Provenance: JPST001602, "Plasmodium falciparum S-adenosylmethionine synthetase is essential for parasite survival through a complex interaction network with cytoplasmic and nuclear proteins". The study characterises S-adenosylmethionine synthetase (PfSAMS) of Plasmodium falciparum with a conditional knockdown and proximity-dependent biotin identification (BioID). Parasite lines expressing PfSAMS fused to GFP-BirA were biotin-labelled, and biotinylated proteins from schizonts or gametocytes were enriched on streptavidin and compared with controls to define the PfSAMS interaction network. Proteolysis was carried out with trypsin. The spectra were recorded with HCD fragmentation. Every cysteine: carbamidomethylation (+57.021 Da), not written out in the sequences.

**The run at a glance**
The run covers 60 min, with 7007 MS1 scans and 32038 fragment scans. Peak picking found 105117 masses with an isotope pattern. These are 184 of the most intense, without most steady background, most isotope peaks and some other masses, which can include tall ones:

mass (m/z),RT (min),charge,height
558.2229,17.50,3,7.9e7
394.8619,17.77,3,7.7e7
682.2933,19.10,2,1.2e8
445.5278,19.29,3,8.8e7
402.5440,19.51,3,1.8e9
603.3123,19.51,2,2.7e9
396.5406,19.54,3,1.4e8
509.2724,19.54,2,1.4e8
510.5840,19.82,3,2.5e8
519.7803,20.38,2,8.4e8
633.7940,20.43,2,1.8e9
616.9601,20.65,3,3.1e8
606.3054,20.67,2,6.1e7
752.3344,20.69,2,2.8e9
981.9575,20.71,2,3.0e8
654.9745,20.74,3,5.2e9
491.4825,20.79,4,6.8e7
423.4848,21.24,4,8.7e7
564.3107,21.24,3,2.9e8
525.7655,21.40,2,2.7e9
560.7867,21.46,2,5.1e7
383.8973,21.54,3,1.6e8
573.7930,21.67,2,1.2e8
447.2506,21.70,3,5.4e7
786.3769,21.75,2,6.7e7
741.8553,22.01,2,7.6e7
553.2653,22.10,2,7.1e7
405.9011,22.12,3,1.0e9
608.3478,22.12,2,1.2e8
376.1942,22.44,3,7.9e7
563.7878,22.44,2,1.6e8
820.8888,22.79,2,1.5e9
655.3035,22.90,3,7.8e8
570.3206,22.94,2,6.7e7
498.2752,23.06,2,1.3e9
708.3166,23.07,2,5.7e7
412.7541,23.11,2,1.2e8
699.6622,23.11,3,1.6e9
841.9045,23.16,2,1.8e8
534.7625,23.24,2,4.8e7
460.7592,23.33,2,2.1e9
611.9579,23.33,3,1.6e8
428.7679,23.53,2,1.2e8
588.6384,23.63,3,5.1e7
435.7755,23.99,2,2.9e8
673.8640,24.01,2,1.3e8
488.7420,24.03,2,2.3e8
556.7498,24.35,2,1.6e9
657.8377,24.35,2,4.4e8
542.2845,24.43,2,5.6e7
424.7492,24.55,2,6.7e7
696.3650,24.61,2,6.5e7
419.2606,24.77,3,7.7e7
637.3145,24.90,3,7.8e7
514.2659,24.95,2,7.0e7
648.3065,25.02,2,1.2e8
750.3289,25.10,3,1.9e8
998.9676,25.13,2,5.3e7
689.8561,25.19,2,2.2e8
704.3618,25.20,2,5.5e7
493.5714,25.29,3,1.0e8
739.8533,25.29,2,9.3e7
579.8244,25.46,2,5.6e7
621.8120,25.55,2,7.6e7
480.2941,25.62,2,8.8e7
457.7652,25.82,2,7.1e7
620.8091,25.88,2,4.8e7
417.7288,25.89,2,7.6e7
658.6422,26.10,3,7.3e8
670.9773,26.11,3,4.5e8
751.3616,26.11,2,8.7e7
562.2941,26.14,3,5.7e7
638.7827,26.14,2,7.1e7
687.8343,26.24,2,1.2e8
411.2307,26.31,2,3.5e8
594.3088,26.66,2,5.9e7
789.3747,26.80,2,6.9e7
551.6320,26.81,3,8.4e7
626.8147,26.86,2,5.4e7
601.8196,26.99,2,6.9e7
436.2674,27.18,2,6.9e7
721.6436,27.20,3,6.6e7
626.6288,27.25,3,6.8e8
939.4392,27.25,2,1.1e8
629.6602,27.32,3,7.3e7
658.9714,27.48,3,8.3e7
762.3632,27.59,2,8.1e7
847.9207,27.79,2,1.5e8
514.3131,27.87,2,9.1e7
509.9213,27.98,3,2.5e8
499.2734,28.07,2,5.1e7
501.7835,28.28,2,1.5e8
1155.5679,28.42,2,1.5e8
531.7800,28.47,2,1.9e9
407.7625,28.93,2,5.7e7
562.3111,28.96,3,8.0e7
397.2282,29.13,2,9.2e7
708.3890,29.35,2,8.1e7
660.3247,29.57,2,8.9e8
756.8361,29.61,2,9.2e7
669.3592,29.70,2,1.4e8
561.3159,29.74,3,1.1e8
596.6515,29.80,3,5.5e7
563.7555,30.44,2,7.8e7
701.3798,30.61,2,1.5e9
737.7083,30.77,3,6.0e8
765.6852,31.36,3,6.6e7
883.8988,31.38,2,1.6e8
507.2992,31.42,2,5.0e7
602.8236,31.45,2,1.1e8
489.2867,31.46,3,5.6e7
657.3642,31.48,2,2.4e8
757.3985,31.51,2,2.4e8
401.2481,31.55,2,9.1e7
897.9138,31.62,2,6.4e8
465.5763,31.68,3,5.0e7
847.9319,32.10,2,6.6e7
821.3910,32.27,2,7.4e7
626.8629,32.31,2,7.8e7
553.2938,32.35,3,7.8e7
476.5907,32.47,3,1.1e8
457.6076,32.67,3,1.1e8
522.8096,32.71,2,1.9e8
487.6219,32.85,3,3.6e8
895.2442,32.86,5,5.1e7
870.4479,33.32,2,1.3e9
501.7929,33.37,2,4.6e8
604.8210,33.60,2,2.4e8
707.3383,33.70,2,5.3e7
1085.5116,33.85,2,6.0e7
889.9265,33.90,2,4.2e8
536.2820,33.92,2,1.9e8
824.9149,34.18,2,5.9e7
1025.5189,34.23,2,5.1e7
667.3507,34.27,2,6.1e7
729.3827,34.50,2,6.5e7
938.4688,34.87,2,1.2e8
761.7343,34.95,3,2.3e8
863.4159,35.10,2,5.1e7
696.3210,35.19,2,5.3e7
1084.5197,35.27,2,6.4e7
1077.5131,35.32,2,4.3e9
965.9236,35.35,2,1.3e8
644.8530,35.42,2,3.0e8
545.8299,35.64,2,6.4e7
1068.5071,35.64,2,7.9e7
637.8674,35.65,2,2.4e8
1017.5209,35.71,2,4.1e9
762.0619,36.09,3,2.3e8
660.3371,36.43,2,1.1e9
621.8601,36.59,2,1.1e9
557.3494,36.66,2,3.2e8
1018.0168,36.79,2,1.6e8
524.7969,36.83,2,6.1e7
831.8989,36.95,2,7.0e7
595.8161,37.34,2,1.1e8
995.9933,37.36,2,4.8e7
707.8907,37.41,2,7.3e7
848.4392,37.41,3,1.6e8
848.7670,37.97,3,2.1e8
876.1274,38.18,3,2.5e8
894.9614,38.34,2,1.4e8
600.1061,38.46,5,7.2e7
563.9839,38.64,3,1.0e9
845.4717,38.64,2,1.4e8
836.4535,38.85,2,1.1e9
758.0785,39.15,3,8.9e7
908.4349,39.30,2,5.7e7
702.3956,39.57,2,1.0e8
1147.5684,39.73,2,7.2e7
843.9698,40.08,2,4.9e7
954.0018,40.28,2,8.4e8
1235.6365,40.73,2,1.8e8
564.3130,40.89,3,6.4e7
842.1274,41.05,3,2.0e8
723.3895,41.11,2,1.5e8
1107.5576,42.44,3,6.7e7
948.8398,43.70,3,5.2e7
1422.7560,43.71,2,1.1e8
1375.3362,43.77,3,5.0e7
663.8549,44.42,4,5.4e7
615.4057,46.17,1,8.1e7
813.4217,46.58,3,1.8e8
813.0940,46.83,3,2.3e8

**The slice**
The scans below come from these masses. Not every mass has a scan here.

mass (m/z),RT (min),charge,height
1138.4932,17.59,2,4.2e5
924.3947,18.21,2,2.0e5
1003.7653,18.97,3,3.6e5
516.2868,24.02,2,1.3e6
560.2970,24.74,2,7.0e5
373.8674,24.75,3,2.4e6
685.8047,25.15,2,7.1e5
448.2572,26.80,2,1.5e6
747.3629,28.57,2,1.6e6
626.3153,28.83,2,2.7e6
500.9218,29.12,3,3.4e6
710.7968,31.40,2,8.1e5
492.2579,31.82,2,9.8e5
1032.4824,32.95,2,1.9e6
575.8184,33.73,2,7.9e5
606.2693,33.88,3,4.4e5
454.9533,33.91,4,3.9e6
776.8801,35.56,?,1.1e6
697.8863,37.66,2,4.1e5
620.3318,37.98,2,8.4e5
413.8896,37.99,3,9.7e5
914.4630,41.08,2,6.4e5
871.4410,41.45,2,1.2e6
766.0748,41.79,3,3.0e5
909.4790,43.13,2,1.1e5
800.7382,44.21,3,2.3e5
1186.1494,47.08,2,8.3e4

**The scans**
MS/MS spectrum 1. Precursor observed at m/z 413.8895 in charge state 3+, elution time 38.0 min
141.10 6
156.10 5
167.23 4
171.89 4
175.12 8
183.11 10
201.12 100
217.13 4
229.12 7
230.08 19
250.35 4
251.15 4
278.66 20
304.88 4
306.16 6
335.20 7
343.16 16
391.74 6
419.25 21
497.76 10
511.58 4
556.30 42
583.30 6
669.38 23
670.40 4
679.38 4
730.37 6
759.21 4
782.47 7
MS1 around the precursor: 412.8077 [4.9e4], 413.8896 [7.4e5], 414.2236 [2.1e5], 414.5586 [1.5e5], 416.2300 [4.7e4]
Fragment matches: 175.12 [y1], 201.12 [a2], 229.12 [b2], 230.08 [internal ND], 251.15 [internal IH], 278.66 [y4^2], 306.16 [y2], 335.20 [y5^2], 343.16 [b3], 391.74 [y6^2], 419.25 [y3], 497.76 [y8-NH3^2], 556.30 [y4], 669.38 [y5], 782.47 [y6]
Peptide call: DLNDLIHLMR (prob. 99%)

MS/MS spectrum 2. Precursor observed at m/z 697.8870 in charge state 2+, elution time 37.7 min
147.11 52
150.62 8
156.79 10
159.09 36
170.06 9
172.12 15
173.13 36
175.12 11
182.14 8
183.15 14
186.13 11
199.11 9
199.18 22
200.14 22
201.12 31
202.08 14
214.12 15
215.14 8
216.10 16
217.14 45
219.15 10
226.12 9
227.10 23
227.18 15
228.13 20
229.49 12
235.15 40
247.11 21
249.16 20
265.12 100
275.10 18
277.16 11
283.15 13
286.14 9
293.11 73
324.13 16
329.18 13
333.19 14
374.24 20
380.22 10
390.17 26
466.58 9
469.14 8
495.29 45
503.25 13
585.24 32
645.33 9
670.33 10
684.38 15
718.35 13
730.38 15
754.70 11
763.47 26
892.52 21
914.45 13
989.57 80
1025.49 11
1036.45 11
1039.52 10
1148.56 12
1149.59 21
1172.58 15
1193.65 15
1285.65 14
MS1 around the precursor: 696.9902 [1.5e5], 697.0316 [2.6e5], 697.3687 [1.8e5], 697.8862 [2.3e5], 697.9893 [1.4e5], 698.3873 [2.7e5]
Fragment matches: 147.11 [y1], 265.12 [a2], 275.10 [b2-H2O], 293.11 [b2], 374.24 [y3], 390.17 [internal PEY], 495.29 [y8^2], 503.25 [b4], 730.38 [internal PEYLLN], 763.47 [y6], 892.52 [y7], 989.57 [y8]
Peptide call: EYIPEYLLNIK (prob. 98%)

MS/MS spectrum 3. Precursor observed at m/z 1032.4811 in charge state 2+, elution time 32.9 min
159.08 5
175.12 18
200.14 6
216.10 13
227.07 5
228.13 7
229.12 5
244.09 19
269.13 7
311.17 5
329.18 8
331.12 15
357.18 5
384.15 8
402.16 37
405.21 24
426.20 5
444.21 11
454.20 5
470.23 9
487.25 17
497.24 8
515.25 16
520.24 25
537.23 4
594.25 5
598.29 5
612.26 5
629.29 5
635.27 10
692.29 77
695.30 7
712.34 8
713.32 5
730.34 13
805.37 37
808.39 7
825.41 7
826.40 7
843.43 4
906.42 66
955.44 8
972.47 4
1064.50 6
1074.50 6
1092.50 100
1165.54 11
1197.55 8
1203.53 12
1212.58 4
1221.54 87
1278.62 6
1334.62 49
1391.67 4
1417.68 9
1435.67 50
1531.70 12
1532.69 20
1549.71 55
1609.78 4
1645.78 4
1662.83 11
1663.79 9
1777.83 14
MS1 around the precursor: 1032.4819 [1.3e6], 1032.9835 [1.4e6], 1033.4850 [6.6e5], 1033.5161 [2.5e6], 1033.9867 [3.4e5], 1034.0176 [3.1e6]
Fragment matches: 159.08 [b2], 175.12 [y1], 200.14 [internal LN-CO], 216.10 [internal SQ], 228.13 [internal LN], 229.12 [internal DL], 244.09 [internal QD], 269.13 [b3-H2O], 311.17 [internal LNT-H2O], 329.18 [internal LNT], 331.12 [internal SQD], 357.18 [internal QDL], 384.15 [b4-H2O], 402.16 [b4], 405.21 [y3], 444.21 [internal SQDL], 487.25 [a5], 497.24 [b5-H2O], 515.25 [b5], 520.24 [y4], 612.26 [b6-NH3], 629.29 [b6], 635.27 [y5], 692.29 [y6], 730.34 [b7], 805.37 [y7], 825.41 [b8-H2O], 826.40 [b8-NH3], 843.43 [b8], 906.42 [y8], 955.44 [b9-NH3], 972.47 [b9], 1092.50 [y9], 1203.53 [y10-H2O], 1221.54 [y10], 1334.62 [y11], 1417.68 [y12-H2O], 1435.67 [y12], 1531.70 [y13-H2O], 1532.69 [y13-NH3], 1549.71 [y13], 1645.78 [y14-NH3], 1777.83 [y15]
Peptide call: ASQDLNTLEWTIGDDTER (prob. 99%)

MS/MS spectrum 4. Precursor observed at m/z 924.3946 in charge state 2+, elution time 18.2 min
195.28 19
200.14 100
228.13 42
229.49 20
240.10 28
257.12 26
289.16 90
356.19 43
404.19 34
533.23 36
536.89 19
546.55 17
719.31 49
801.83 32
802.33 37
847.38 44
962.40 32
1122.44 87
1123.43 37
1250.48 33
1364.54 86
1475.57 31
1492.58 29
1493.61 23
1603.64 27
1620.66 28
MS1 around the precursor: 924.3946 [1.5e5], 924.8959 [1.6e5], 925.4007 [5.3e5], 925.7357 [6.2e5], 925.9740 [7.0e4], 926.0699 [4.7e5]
Fragment matches: 200.14 [a2], 228.13 [b2], 257.12 [internal QQ], 289.16 [y2], 356.19 [b3], 404.19 [y3], 533.23 [y4], 719.31 [y5], 801.83 [y12-H2O^2], 802.33 [y12-NH3^2], 847.38 [y6], 962.40 [y7], 1122.44 [y8], 1250.48 [y9], 1364.54 [y10], 1475.57 [y11-NH3], 1492.58 [y11], 1603.64 [y12-NH3], 1620.66 [y12]
Peptide call: NIQQNQCDQWEDNR (prob. 99%)

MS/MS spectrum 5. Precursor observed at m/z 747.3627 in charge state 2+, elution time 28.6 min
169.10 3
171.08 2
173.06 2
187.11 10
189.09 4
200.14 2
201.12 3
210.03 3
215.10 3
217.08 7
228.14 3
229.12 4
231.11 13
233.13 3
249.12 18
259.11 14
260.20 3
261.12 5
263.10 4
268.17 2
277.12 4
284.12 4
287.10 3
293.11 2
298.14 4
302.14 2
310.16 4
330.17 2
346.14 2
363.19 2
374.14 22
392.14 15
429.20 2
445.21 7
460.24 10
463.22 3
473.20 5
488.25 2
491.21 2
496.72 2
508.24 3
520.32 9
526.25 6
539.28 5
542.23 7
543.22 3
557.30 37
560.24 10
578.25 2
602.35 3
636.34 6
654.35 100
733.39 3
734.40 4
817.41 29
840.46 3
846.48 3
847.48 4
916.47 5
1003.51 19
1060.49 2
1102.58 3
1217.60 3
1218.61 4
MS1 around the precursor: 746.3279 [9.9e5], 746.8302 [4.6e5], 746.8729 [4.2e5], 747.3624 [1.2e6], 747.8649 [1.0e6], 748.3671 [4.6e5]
Fragment matches: 169.10 [internal VS-H2O], 187.11 [internal VS], 189.09 [internal SE-CO], 215.10 [internal DV], 217.08 [internal SE], 233.13 [internal YP-CO], 249.12 [a2], 259.11 [b2-H2O], 261.12 [internal YP], 263.10 [internal FD], 277.12 [b2], 284.12 [internal DVS-H2O], 302.14 [internal DVS], 363.19 [y3], 374.14 [b3-H2O], 392.14 [b3], 460.24 [y4], 463.22 [a4], 473.20 [b4-H2O], 491.21 [b4], 508.24 [internal PPPSE], 539.28 [y5-H2O], 557.30 [y5], 560.24 [b5-H2O], 578.25 [b5], 636.34 [y6-H2O], 654.35 [y6], 817.41 [y7], 916.47 [y8], 1003.51 [y9], 1102.58 [y10], 1217.60 [y11]
Peptide call: EFDVSVYPPPSEK (prob. 99%)

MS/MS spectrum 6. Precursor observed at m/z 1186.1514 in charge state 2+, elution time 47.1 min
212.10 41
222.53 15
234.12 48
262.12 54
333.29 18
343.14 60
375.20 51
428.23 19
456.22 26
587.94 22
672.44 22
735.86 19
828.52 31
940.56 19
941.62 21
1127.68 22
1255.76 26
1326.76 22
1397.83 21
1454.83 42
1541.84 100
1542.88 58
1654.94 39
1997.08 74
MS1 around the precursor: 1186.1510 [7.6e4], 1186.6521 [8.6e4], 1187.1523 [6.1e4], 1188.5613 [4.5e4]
Fragment matches: 212.10 [internal PN], 234.12 [a2], 262.12 [b2], 343.14 [internal PNM], 375.20 [b3], 456.22 [internal IPNM], 672.44 [y6], 828.52 [y8], 941.62 [y9], 1127.68 [y11], 1255.76 [y12], 1326.76 [y13], 1397.83 [y14], 1454.83 [y15], 1541.84 [y16], 1654.94 [y17], 1997.08 [y20]
Peptide call: NFIPNMISGAAQADIGVLIISAR (prob. 99%)

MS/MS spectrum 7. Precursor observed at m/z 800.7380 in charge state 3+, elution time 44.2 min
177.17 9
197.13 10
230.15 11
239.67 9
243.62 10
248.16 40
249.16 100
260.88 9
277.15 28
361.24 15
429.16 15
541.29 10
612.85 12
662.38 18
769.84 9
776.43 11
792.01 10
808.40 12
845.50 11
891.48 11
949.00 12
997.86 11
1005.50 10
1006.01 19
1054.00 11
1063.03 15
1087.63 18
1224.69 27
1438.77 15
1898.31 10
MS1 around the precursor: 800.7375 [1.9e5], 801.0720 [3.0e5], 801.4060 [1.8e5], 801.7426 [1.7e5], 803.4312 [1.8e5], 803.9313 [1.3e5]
Fragment matches: 230.15 [y2-H2O], 248.16 [y2], 249.16 [a2], 277.15 [b2], 361.24 [y3], 612.85 [y10^2], 662.38 [y11^2], 769.84 [b13-NH3^2], 776.43 [y13^2], 845.50 [y7], 1005.50 [y17^2], 1054.00 [y18-NH3^2], 1087.63 [y9], 1224.69 [y10], 1438.77 [y12]
Peptide call: LYNNNDDIDVHELLEEIITK (prob. 99%)

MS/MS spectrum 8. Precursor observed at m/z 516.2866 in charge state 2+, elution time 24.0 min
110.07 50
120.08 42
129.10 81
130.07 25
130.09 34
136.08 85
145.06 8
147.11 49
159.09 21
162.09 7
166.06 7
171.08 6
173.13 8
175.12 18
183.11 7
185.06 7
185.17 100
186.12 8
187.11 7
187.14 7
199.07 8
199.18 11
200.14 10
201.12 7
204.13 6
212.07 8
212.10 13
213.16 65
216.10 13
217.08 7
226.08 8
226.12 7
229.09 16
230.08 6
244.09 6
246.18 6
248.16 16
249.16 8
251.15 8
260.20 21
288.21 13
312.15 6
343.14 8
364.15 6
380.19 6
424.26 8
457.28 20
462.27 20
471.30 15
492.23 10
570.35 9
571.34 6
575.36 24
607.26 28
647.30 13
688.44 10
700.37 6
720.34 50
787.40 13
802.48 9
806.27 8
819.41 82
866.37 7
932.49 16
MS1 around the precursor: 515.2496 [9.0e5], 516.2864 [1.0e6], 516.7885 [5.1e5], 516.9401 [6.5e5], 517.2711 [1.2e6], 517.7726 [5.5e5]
Fragment matches: 129.10 [y1-H2O], 130.09 [y1-NH3], 147.11 [y1], 185.17 [a2], 213.16 [b2], 248.16 [y2], 492.23 [y4], 607.26 [y5], 720.34 [y6], 819.41 [y7], 932.49 [y8]
Peptide call: VLVLDDETK (prob. 99%)

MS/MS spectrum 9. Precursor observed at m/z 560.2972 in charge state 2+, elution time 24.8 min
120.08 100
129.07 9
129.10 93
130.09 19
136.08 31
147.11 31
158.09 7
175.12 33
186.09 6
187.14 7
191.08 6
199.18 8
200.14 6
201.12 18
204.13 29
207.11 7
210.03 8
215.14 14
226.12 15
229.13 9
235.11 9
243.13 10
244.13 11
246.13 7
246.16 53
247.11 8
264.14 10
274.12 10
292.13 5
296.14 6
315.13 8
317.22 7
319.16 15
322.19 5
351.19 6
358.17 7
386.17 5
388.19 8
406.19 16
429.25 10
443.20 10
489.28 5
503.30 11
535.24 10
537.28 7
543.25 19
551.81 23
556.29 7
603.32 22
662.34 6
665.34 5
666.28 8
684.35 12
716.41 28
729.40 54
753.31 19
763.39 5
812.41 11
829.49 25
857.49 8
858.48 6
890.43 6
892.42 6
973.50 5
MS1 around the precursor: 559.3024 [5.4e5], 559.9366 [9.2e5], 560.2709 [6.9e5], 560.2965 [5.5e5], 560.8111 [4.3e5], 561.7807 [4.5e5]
Fragment matches: 120.08 [imm(F)], 129.10 [y1-H2O], 130.09 [y1-NH3], 147.11 [y1], 235.11 [a2], 317.22 [y3], 429.25 [y7^2], 503.30 [y4], 729.40 [y6], 857.49 [y7]
Peptide call: FDKPEWGLK (prob. 98%)

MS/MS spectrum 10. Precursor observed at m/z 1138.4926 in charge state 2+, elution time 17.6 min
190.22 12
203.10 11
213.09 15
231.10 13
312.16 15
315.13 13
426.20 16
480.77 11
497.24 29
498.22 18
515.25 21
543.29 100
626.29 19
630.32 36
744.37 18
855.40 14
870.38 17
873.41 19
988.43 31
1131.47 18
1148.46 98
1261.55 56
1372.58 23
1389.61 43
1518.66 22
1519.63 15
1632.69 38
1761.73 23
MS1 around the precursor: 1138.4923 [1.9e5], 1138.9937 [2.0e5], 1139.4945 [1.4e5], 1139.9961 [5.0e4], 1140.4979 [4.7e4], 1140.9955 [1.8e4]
Fragment matches: 203.10 [a2], 213.09 [b2-H2O], 231.10 [b2], 312.16 [b3-H2O], 315.13 [internal NAE], 426.20 [b4-H2O], 497.24 [b5-H2O], 498.22 [b5-NH3], 515.25 [b5], 543.29 [y5], 626.29 [b6-H2O], 630.32 [y6], 744.37 [y7], 855.40 [y8-H2O], 873.41 [y8], 988.43 [y9], 1148.46 [y10], 1261.55 [y11], 1372.58 [y12-NH3], 1389.61 [y12], 1518.66 [y13], 1632.69 [y14], 1761.73 [y15]
Peptide call: ETVNAENEQICDENSPNNAK (prob. 99%)

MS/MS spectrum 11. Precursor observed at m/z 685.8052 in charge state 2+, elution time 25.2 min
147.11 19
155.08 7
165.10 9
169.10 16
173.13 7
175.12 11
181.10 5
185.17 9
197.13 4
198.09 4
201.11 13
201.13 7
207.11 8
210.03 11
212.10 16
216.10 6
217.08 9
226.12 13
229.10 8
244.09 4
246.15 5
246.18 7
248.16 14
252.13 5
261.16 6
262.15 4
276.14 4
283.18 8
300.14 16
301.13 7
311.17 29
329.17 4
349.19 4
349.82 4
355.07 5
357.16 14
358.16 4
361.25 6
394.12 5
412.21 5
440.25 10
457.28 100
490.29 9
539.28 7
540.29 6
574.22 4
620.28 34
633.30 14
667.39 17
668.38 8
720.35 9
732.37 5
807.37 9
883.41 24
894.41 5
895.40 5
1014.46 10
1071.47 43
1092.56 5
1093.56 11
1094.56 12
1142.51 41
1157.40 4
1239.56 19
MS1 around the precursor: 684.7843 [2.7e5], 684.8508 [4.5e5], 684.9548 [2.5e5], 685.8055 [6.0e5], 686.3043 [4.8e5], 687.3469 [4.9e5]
Fragment matches: 147.11 [y1], 201.11 [a2], 226.12 [internal PAG], 229.10 [b2], 248.16 [y2], 300.14 [b3], 357.16 [b4], 358.16 [internal DEL], 361.25 [y3], 394.12 [internal YDD], 490.29 [y4], 620.28 [y11^2], 720.35 [y6], 883.41 [y7], 1014.46 [y8], 1071.47 [y9], 1142.51 [y10], 1239.56 [y11]
Peptide call: MPAGMYDDELTK (prob. 99%)

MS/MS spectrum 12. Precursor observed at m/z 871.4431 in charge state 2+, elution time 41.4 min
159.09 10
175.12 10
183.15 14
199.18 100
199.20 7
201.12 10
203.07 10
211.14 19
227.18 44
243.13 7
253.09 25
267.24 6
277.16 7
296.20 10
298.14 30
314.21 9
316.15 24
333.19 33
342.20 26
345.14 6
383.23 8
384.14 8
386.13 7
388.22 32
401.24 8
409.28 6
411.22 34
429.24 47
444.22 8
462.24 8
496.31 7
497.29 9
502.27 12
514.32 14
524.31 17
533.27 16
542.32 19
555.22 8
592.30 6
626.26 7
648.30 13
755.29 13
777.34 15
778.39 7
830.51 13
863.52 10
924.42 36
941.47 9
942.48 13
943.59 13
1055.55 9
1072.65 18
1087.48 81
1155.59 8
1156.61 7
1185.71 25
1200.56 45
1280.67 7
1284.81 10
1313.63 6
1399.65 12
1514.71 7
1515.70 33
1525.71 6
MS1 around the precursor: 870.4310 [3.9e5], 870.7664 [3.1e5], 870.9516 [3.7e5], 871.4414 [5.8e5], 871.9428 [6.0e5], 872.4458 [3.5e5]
Fragment matches: 159.09 [imm(W)], 199.18 [a2], 201.12 [internal SL], 203.07 [internal DS], 227.18 [b2], 277.16 [internal IY], 298.14 [internal IDS-H2O], 314.21 [a3], 316.15 [internal IDS], 333.19 [y2], 342.20 [b3], 401.24 [a4], 411.22 [b4-H2O], 429.24 [b4], 462.24 [y3], 514.32 [a5], 524.31 [b5-H2O], 533.27 [y4], 542.32 [b5], 648.30 [y5], 777.34 [y6], 924.42 [y7], 1087.48 [y8], 1200.56 [y9], 1515.70 [y12]
Peptide call: LIDSLIYFEDAEWK (prob. 99%)

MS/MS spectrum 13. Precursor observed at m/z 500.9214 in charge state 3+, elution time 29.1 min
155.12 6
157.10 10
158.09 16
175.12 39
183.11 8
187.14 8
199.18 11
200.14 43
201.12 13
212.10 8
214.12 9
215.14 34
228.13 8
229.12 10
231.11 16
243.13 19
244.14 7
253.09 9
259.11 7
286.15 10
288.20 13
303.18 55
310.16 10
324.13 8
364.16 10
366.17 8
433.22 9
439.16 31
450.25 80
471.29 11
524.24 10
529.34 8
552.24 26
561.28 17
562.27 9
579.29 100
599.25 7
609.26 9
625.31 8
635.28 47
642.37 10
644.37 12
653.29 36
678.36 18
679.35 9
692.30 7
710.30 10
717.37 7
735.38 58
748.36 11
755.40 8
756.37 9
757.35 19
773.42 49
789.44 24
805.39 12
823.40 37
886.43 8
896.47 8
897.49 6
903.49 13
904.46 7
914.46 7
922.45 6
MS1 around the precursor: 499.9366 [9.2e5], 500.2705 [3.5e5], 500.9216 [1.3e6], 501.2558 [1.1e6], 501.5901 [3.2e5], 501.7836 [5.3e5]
Fragment matches: 157.10 [internal GV], 158.09 [y1-NH3], 175.12 [y1], 187.14 [internal LT-CO], 201.12 [internal DL-CO], 215.14 [internal LT], 229.12 [internal DL], 253.09 [internal DH], 286.15 [y3-NH3], 303.18 [y3], 324.13 [b3], 433.22 [y4-NH3], 439.16 [b4], 450.25 [y4], 524.24 [a5], 552.24 [b5], 561.28 [y5-H2O], 562.27 [y5-NH3], 579.29 [y5], 635.28 [b6-H2O], 653.29 [b6], 678.36 [y6], 717.37 [y7-H2O], 735.38 [y7], 748.36 [b7-H2O], 805.39 [b8-H2O], 823.40 [b8], 904.46 [b9-H2O], 922.45 [b9]
Peptide call: ADHDLTIGVEFGAR (prob. 99%)

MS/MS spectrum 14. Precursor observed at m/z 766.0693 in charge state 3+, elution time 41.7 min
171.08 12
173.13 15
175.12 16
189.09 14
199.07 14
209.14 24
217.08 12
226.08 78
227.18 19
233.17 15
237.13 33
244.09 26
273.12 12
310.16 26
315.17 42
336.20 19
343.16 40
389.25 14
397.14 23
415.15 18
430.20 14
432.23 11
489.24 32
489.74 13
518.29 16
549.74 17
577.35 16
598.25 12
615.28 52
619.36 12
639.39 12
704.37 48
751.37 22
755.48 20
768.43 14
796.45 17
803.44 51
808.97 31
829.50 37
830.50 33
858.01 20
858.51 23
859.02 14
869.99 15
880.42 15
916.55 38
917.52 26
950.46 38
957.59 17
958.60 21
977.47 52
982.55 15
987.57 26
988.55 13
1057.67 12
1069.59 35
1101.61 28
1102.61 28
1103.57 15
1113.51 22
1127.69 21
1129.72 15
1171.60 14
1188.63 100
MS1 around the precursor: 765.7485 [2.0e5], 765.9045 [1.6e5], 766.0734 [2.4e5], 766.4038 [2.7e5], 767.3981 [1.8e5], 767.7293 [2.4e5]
Fragment matches: 209.14 [a2], 237.13 [b2], 336.20 [b3], 577.35 [b5], 639.39 [y5], 768.43 [y6], 950.46 [b8], 982.55 [y8], 1069.59 [y9], 1113.51 [b9]
Peptide call: HVVLQEEDYLSTLEHLIEK via the M+1 peak (prob. 90%)

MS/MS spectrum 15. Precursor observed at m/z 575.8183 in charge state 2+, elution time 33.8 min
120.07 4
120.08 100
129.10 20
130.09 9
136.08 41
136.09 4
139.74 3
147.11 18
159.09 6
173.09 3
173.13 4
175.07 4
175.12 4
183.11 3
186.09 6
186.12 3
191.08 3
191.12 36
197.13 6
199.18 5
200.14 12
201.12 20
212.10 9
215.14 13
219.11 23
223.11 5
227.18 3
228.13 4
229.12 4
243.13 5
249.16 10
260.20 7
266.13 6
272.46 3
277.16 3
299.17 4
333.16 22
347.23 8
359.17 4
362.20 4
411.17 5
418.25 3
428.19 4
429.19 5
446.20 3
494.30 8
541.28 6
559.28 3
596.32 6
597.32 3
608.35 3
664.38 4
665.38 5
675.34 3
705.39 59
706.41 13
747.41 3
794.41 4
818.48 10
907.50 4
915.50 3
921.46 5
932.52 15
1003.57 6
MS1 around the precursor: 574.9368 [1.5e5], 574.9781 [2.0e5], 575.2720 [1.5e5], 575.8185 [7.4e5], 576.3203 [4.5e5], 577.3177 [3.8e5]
Fragment matches: 120.08 [imm(F)], 129.10 [y1-H2O], 130.09 [y1-NH3], 147.11 [y1], 173.13 [internal SI-CO], 183.11 [internal SI-H2O], 186.09 [internal AN], 191.12 [a2], 200.14 [internal NL-CO], 201.12 [internal SI], 212.10 [internal PN], 219.11 [b2], 228.13 [internal NL], 260.20 [y2], 299.17 [internal ANL], 333.16 [b3], 347.23 [y3], 494.30 [y4], 608.35 [y5], 705.39 [y6], 818.48 [y7], 915.50 [y8-NH3], 932.52 [y8], 1003.57 [y9]
Peptide call: FANLPNFSIK (prob. 99%)

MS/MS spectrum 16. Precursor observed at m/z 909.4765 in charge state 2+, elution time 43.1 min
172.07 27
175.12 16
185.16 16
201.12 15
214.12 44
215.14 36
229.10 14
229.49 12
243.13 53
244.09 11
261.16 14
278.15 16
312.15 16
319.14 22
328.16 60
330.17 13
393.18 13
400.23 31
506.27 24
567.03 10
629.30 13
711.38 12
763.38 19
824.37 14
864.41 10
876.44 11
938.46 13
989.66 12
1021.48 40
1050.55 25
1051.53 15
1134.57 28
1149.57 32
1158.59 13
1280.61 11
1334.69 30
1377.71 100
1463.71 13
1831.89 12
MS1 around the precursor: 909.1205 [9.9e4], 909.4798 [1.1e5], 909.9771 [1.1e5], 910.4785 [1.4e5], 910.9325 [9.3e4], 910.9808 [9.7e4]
Fragment matches: 175.12 [y1], 214.12 [b2], 328.16 [b3], 824.37 [y6], 1050.55 [y8], 1377.71 [y11]
Peptide call: VNNLPMVLICFENVR (prob. 90%)

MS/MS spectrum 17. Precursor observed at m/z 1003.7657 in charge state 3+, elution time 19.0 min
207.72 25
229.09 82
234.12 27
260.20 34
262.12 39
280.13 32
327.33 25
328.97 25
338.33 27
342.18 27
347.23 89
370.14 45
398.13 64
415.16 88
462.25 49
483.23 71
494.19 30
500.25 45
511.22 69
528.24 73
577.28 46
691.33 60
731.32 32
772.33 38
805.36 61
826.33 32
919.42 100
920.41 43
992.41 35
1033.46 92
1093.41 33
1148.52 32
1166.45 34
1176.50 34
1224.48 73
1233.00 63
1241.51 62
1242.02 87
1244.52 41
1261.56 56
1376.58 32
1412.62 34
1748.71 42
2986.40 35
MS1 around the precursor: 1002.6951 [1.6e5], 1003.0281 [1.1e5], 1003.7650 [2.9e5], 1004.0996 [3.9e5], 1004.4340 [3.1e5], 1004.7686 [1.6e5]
Fragment matches: 229.09 [internal NN], 234.12 [internal NF-CO], 260.20 [y2], 262.12 [internal NF], 342.18 [internal NNI], 347.23 [y3], 398.13 [b4-NH3], 415.16 [b4], 462.25 [y4], 511.22 [b5-NH3], 528.24 [b5], 577.28 [y5], 691.33 [y6], 772.33 [b7-NH3], 805.36 [y7], 919.42 [y8], 1033.46 [y9], 1233.00 [y21-NH3^2], 1241.51 [y21^2], 1244.52 [y11-NH3], 1261.56 [b11], 1376.58 [y12], 1748.71 [b15]
Peptide call: GENNINFSQKEEENDNNNNNNDDSIK (prob. 99%)

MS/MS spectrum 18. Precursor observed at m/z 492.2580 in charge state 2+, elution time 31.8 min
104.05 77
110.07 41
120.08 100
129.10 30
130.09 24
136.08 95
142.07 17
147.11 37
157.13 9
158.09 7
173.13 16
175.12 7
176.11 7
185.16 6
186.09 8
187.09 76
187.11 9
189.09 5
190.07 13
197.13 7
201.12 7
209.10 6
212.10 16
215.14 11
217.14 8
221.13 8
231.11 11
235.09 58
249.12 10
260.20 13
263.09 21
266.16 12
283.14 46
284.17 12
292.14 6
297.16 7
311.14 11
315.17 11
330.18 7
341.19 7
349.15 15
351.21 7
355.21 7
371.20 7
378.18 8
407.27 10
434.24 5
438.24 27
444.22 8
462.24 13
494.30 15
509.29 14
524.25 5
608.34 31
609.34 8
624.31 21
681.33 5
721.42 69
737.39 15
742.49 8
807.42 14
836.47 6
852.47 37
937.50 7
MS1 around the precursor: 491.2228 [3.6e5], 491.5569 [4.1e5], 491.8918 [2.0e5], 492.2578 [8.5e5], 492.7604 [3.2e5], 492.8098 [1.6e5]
Fragment matches: 104.05 [imm(M)], 120.08 [imm(F)], 129.10 [y1-H2O], 130.09 [y1-NH3], 147.11 [y1], 235.09 [a2], 260.20 [y2], 263.09 [b2], 297.16 [internal INS-H2O], 315.17 [internal INS], 349.15 [internal NSF], 407.27 [y3], 462.24 [internal INSF], 494.30 [y4], 608.34 [y5], 721.42 [y6], 852.47 [y7]
Peptide call: MMINSFIK (prob. 99%)

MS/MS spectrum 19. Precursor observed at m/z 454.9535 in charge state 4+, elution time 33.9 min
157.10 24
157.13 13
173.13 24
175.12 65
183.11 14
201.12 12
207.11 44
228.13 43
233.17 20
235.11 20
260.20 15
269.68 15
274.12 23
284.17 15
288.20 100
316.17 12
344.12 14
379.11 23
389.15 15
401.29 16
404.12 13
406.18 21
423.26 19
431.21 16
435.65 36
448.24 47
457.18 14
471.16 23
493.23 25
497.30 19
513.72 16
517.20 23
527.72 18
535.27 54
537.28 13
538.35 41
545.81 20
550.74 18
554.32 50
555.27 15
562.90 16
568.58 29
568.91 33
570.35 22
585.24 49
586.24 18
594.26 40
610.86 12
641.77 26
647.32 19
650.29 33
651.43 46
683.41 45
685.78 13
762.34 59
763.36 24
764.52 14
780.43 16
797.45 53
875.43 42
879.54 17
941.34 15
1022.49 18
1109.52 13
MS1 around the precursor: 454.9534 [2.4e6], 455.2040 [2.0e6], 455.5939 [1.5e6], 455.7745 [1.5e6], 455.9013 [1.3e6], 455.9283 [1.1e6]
Fragment matches: 175.12 [y1], 431.21 [y4-NH3], 448.24 [y4], 535.27 [b4], 641.77 [b10^2], 875.43 [y8]
Peptide call: VKFCSCCPGWSAMAR (prob. 90%)
Another precursor seems to contribute: GSLNNDIIHLLR [z=3] - 288.20 [y2], 401.29 [y3], 538.35 [y4], 651.43 [y5], 764.52 [y6], 879.54 [y7]

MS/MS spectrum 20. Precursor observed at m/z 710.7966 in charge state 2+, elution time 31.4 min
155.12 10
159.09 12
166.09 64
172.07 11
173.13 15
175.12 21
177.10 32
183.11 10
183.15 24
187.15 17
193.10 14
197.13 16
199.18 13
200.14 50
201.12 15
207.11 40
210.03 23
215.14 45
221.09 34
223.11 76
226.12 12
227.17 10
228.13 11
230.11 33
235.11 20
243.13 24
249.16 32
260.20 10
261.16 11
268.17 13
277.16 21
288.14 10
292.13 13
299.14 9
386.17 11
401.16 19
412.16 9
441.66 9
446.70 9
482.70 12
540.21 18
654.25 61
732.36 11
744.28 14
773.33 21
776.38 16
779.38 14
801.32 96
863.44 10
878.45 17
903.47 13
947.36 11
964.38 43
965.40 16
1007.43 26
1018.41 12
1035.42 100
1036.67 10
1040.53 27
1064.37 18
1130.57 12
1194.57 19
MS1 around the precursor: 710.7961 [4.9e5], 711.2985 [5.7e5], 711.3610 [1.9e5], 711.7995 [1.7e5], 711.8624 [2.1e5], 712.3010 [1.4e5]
Fragment matches: 166.09 [y1], 223.11 [y2], 292.13 [internal AYG], 386.17 [y3], 401.16 [b7^2], 482.70 [b8^2], 540.21 [b5], 654.25 [b6], 773.33 [a7], 801.32 [b7], 947.36 [b8-NH3], 964.38 [b8], 1018.41 [b9-NH3], 1035.42 [b9]
Peptide call: HSGEENFYAYGF (prob. 99%)

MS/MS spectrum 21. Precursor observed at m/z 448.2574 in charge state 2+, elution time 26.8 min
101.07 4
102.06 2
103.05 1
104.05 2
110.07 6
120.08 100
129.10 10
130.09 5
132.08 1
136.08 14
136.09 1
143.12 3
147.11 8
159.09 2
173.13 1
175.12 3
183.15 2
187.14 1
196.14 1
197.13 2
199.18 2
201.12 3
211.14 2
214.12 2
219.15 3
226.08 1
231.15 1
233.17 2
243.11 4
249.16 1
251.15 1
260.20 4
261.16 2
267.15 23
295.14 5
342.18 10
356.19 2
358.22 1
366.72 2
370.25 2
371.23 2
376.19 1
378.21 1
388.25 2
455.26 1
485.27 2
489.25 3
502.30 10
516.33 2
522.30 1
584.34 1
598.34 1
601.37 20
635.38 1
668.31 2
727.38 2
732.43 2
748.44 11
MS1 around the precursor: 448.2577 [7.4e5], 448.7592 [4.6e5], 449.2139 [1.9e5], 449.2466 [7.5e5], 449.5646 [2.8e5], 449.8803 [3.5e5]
Fragment matches: 101.07 [imm(Q)], 120.08 [imm(F)], 129.10 [y1-H2O], 130.09 [y1-NH3], 147.11 [y1], 214.12 [internal VN], 243.11 [internal NQ], 260.20 [y2], 267.15 [a2], 295.14 [b2], 342.18 [internal VNQ], 356.19 [internal NQI], 370.25 [y3-H2O], 371.23 [y3-NH3], 388.25 [y3], 455.26 [internal VNQI], 485.27 [y4-NH3], 489.25 [internal FVNQ], 502.30 [y4], 584.34 [y5-NH3], 601.37 [y5], 748.44 [y6]
Peptide call: FFVNQIK (prob. 99%)

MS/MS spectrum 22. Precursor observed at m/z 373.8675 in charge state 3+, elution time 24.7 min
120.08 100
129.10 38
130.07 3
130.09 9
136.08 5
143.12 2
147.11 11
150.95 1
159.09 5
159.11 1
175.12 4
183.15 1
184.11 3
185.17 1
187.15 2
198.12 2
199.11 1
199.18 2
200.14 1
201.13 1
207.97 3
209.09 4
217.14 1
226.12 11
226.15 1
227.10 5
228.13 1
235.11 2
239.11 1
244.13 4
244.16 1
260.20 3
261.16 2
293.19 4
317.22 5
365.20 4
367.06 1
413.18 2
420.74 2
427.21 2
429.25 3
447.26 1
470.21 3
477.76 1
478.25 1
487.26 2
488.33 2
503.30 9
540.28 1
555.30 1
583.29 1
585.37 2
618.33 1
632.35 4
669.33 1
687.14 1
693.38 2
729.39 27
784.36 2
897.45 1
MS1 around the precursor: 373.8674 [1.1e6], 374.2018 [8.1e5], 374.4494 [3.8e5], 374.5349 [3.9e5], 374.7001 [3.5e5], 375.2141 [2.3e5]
The same neutral mass as scan 9, at another charge and at about the same time. Recurring here: that scan's y1, y3, y4, y6 and y7^2.
Fragment matches: 120.08 [imm(F)], 129.10 [y1-H2O], 130.09 [y1-NH3], 147.11 [y1], 159.09 [imm(W)], 159.11 [y3^2], 199.11 [internal PE-CO], 209.09 [internal PE-H2O], 227.10 [internal PE], 235.11 [a2], 244.13 [internal DK], 260.20 [y2], 317.22 [y3], 365.20 [y6^2], 413.18 [internal PEW], 420.74 [y7-NH3^2], 429.25 [y7^2], 470.21 [internal PEWG], 477.76 [y8-H2O^2], 478.25 [y8-NH3^2], 503.30 [y4], 583.29 [internal PEWGL], 729.39 [y6]
Peptide call: FDKPEWGLK (prob. 99%)

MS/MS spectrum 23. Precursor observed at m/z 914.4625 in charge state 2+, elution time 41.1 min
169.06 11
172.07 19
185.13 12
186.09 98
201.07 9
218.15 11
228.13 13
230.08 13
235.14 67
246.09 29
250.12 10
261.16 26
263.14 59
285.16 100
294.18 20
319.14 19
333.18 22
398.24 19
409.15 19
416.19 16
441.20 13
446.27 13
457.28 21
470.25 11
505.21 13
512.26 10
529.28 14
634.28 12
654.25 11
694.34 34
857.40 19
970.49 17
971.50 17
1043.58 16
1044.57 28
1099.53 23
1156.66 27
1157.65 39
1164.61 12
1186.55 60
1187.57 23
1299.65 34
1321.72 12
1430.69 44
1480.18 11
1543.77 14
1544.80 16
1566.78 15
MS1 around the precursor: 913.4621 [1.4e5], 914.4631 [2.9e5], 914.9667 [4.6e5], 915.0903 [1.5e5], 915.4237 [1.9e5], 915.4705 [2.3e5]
Fragment matches: 169.06 [b2-NH3], 186.09 [b2], 285.16 [b3], 294.18 [y2], 398.24 [b4], 457.28 [internal VIMI], 512.26 [b5-NH3], 529.28 [b5], 694.34 [y6], 857.40 [y7], 970.49 [y8], 1099.53 [y9], 1299.65 [y11], 1430.69 [y12], 1543.77 [y13]
Peptide call: ANVIMISELYGEDVFK (prob. 99%)

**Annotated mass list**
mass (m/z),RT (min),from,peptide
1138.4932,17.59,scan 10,ETVNAENEQICDENSPNNAK
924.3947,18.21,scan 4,NIQQNQCDQWEDNR
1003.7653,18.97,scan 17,GENNINFSQKEEENDNNNNNNDDSIK
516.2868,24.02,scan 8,VLVLDDETK
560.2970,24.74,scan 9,FDKPEWGLK
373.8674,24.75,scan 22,FDKPEWGLK
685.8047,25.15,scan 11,MPAGMYDDELTK
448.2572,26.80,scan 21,FFVNQIK
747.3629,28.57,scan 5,EFDVSVYPPPSEK
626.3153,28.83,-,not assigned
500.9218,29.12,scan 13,ADHDLTIGVEFGAR
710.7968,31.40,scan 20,HSGEENFYAYGF
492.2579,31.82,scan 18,MMINSFIK
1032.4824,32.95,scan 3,ASQDLNTLEWTIGDDTER
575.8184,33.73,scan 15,FANLPNFSIK
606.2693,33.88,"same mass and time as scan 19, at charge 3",VKFCSCCPGWSAMAR
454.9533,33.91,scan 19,VKFCSCCPGWSAMAR
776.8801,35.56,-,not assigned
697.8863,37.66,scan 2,EYIPEYLLNIK
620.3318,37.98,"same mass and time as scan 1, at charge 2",DLNDLIHLMR
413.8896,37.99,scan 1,DLNDLIHLMR
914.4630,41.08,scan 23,ANVIMISELYGEDVFK
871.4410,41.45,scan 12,LIDSLIYFEDAEWK
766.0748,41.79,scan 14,HVVLQEEDYLSTLEHLIEK via the M+1 peak
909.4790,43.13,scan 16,VNNLPMVLICFENVR
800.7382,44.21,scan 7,LYNNNDDIDVHELLEEIITK
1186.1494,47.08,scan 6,NFIPNMISGAAQADIGVLIISAR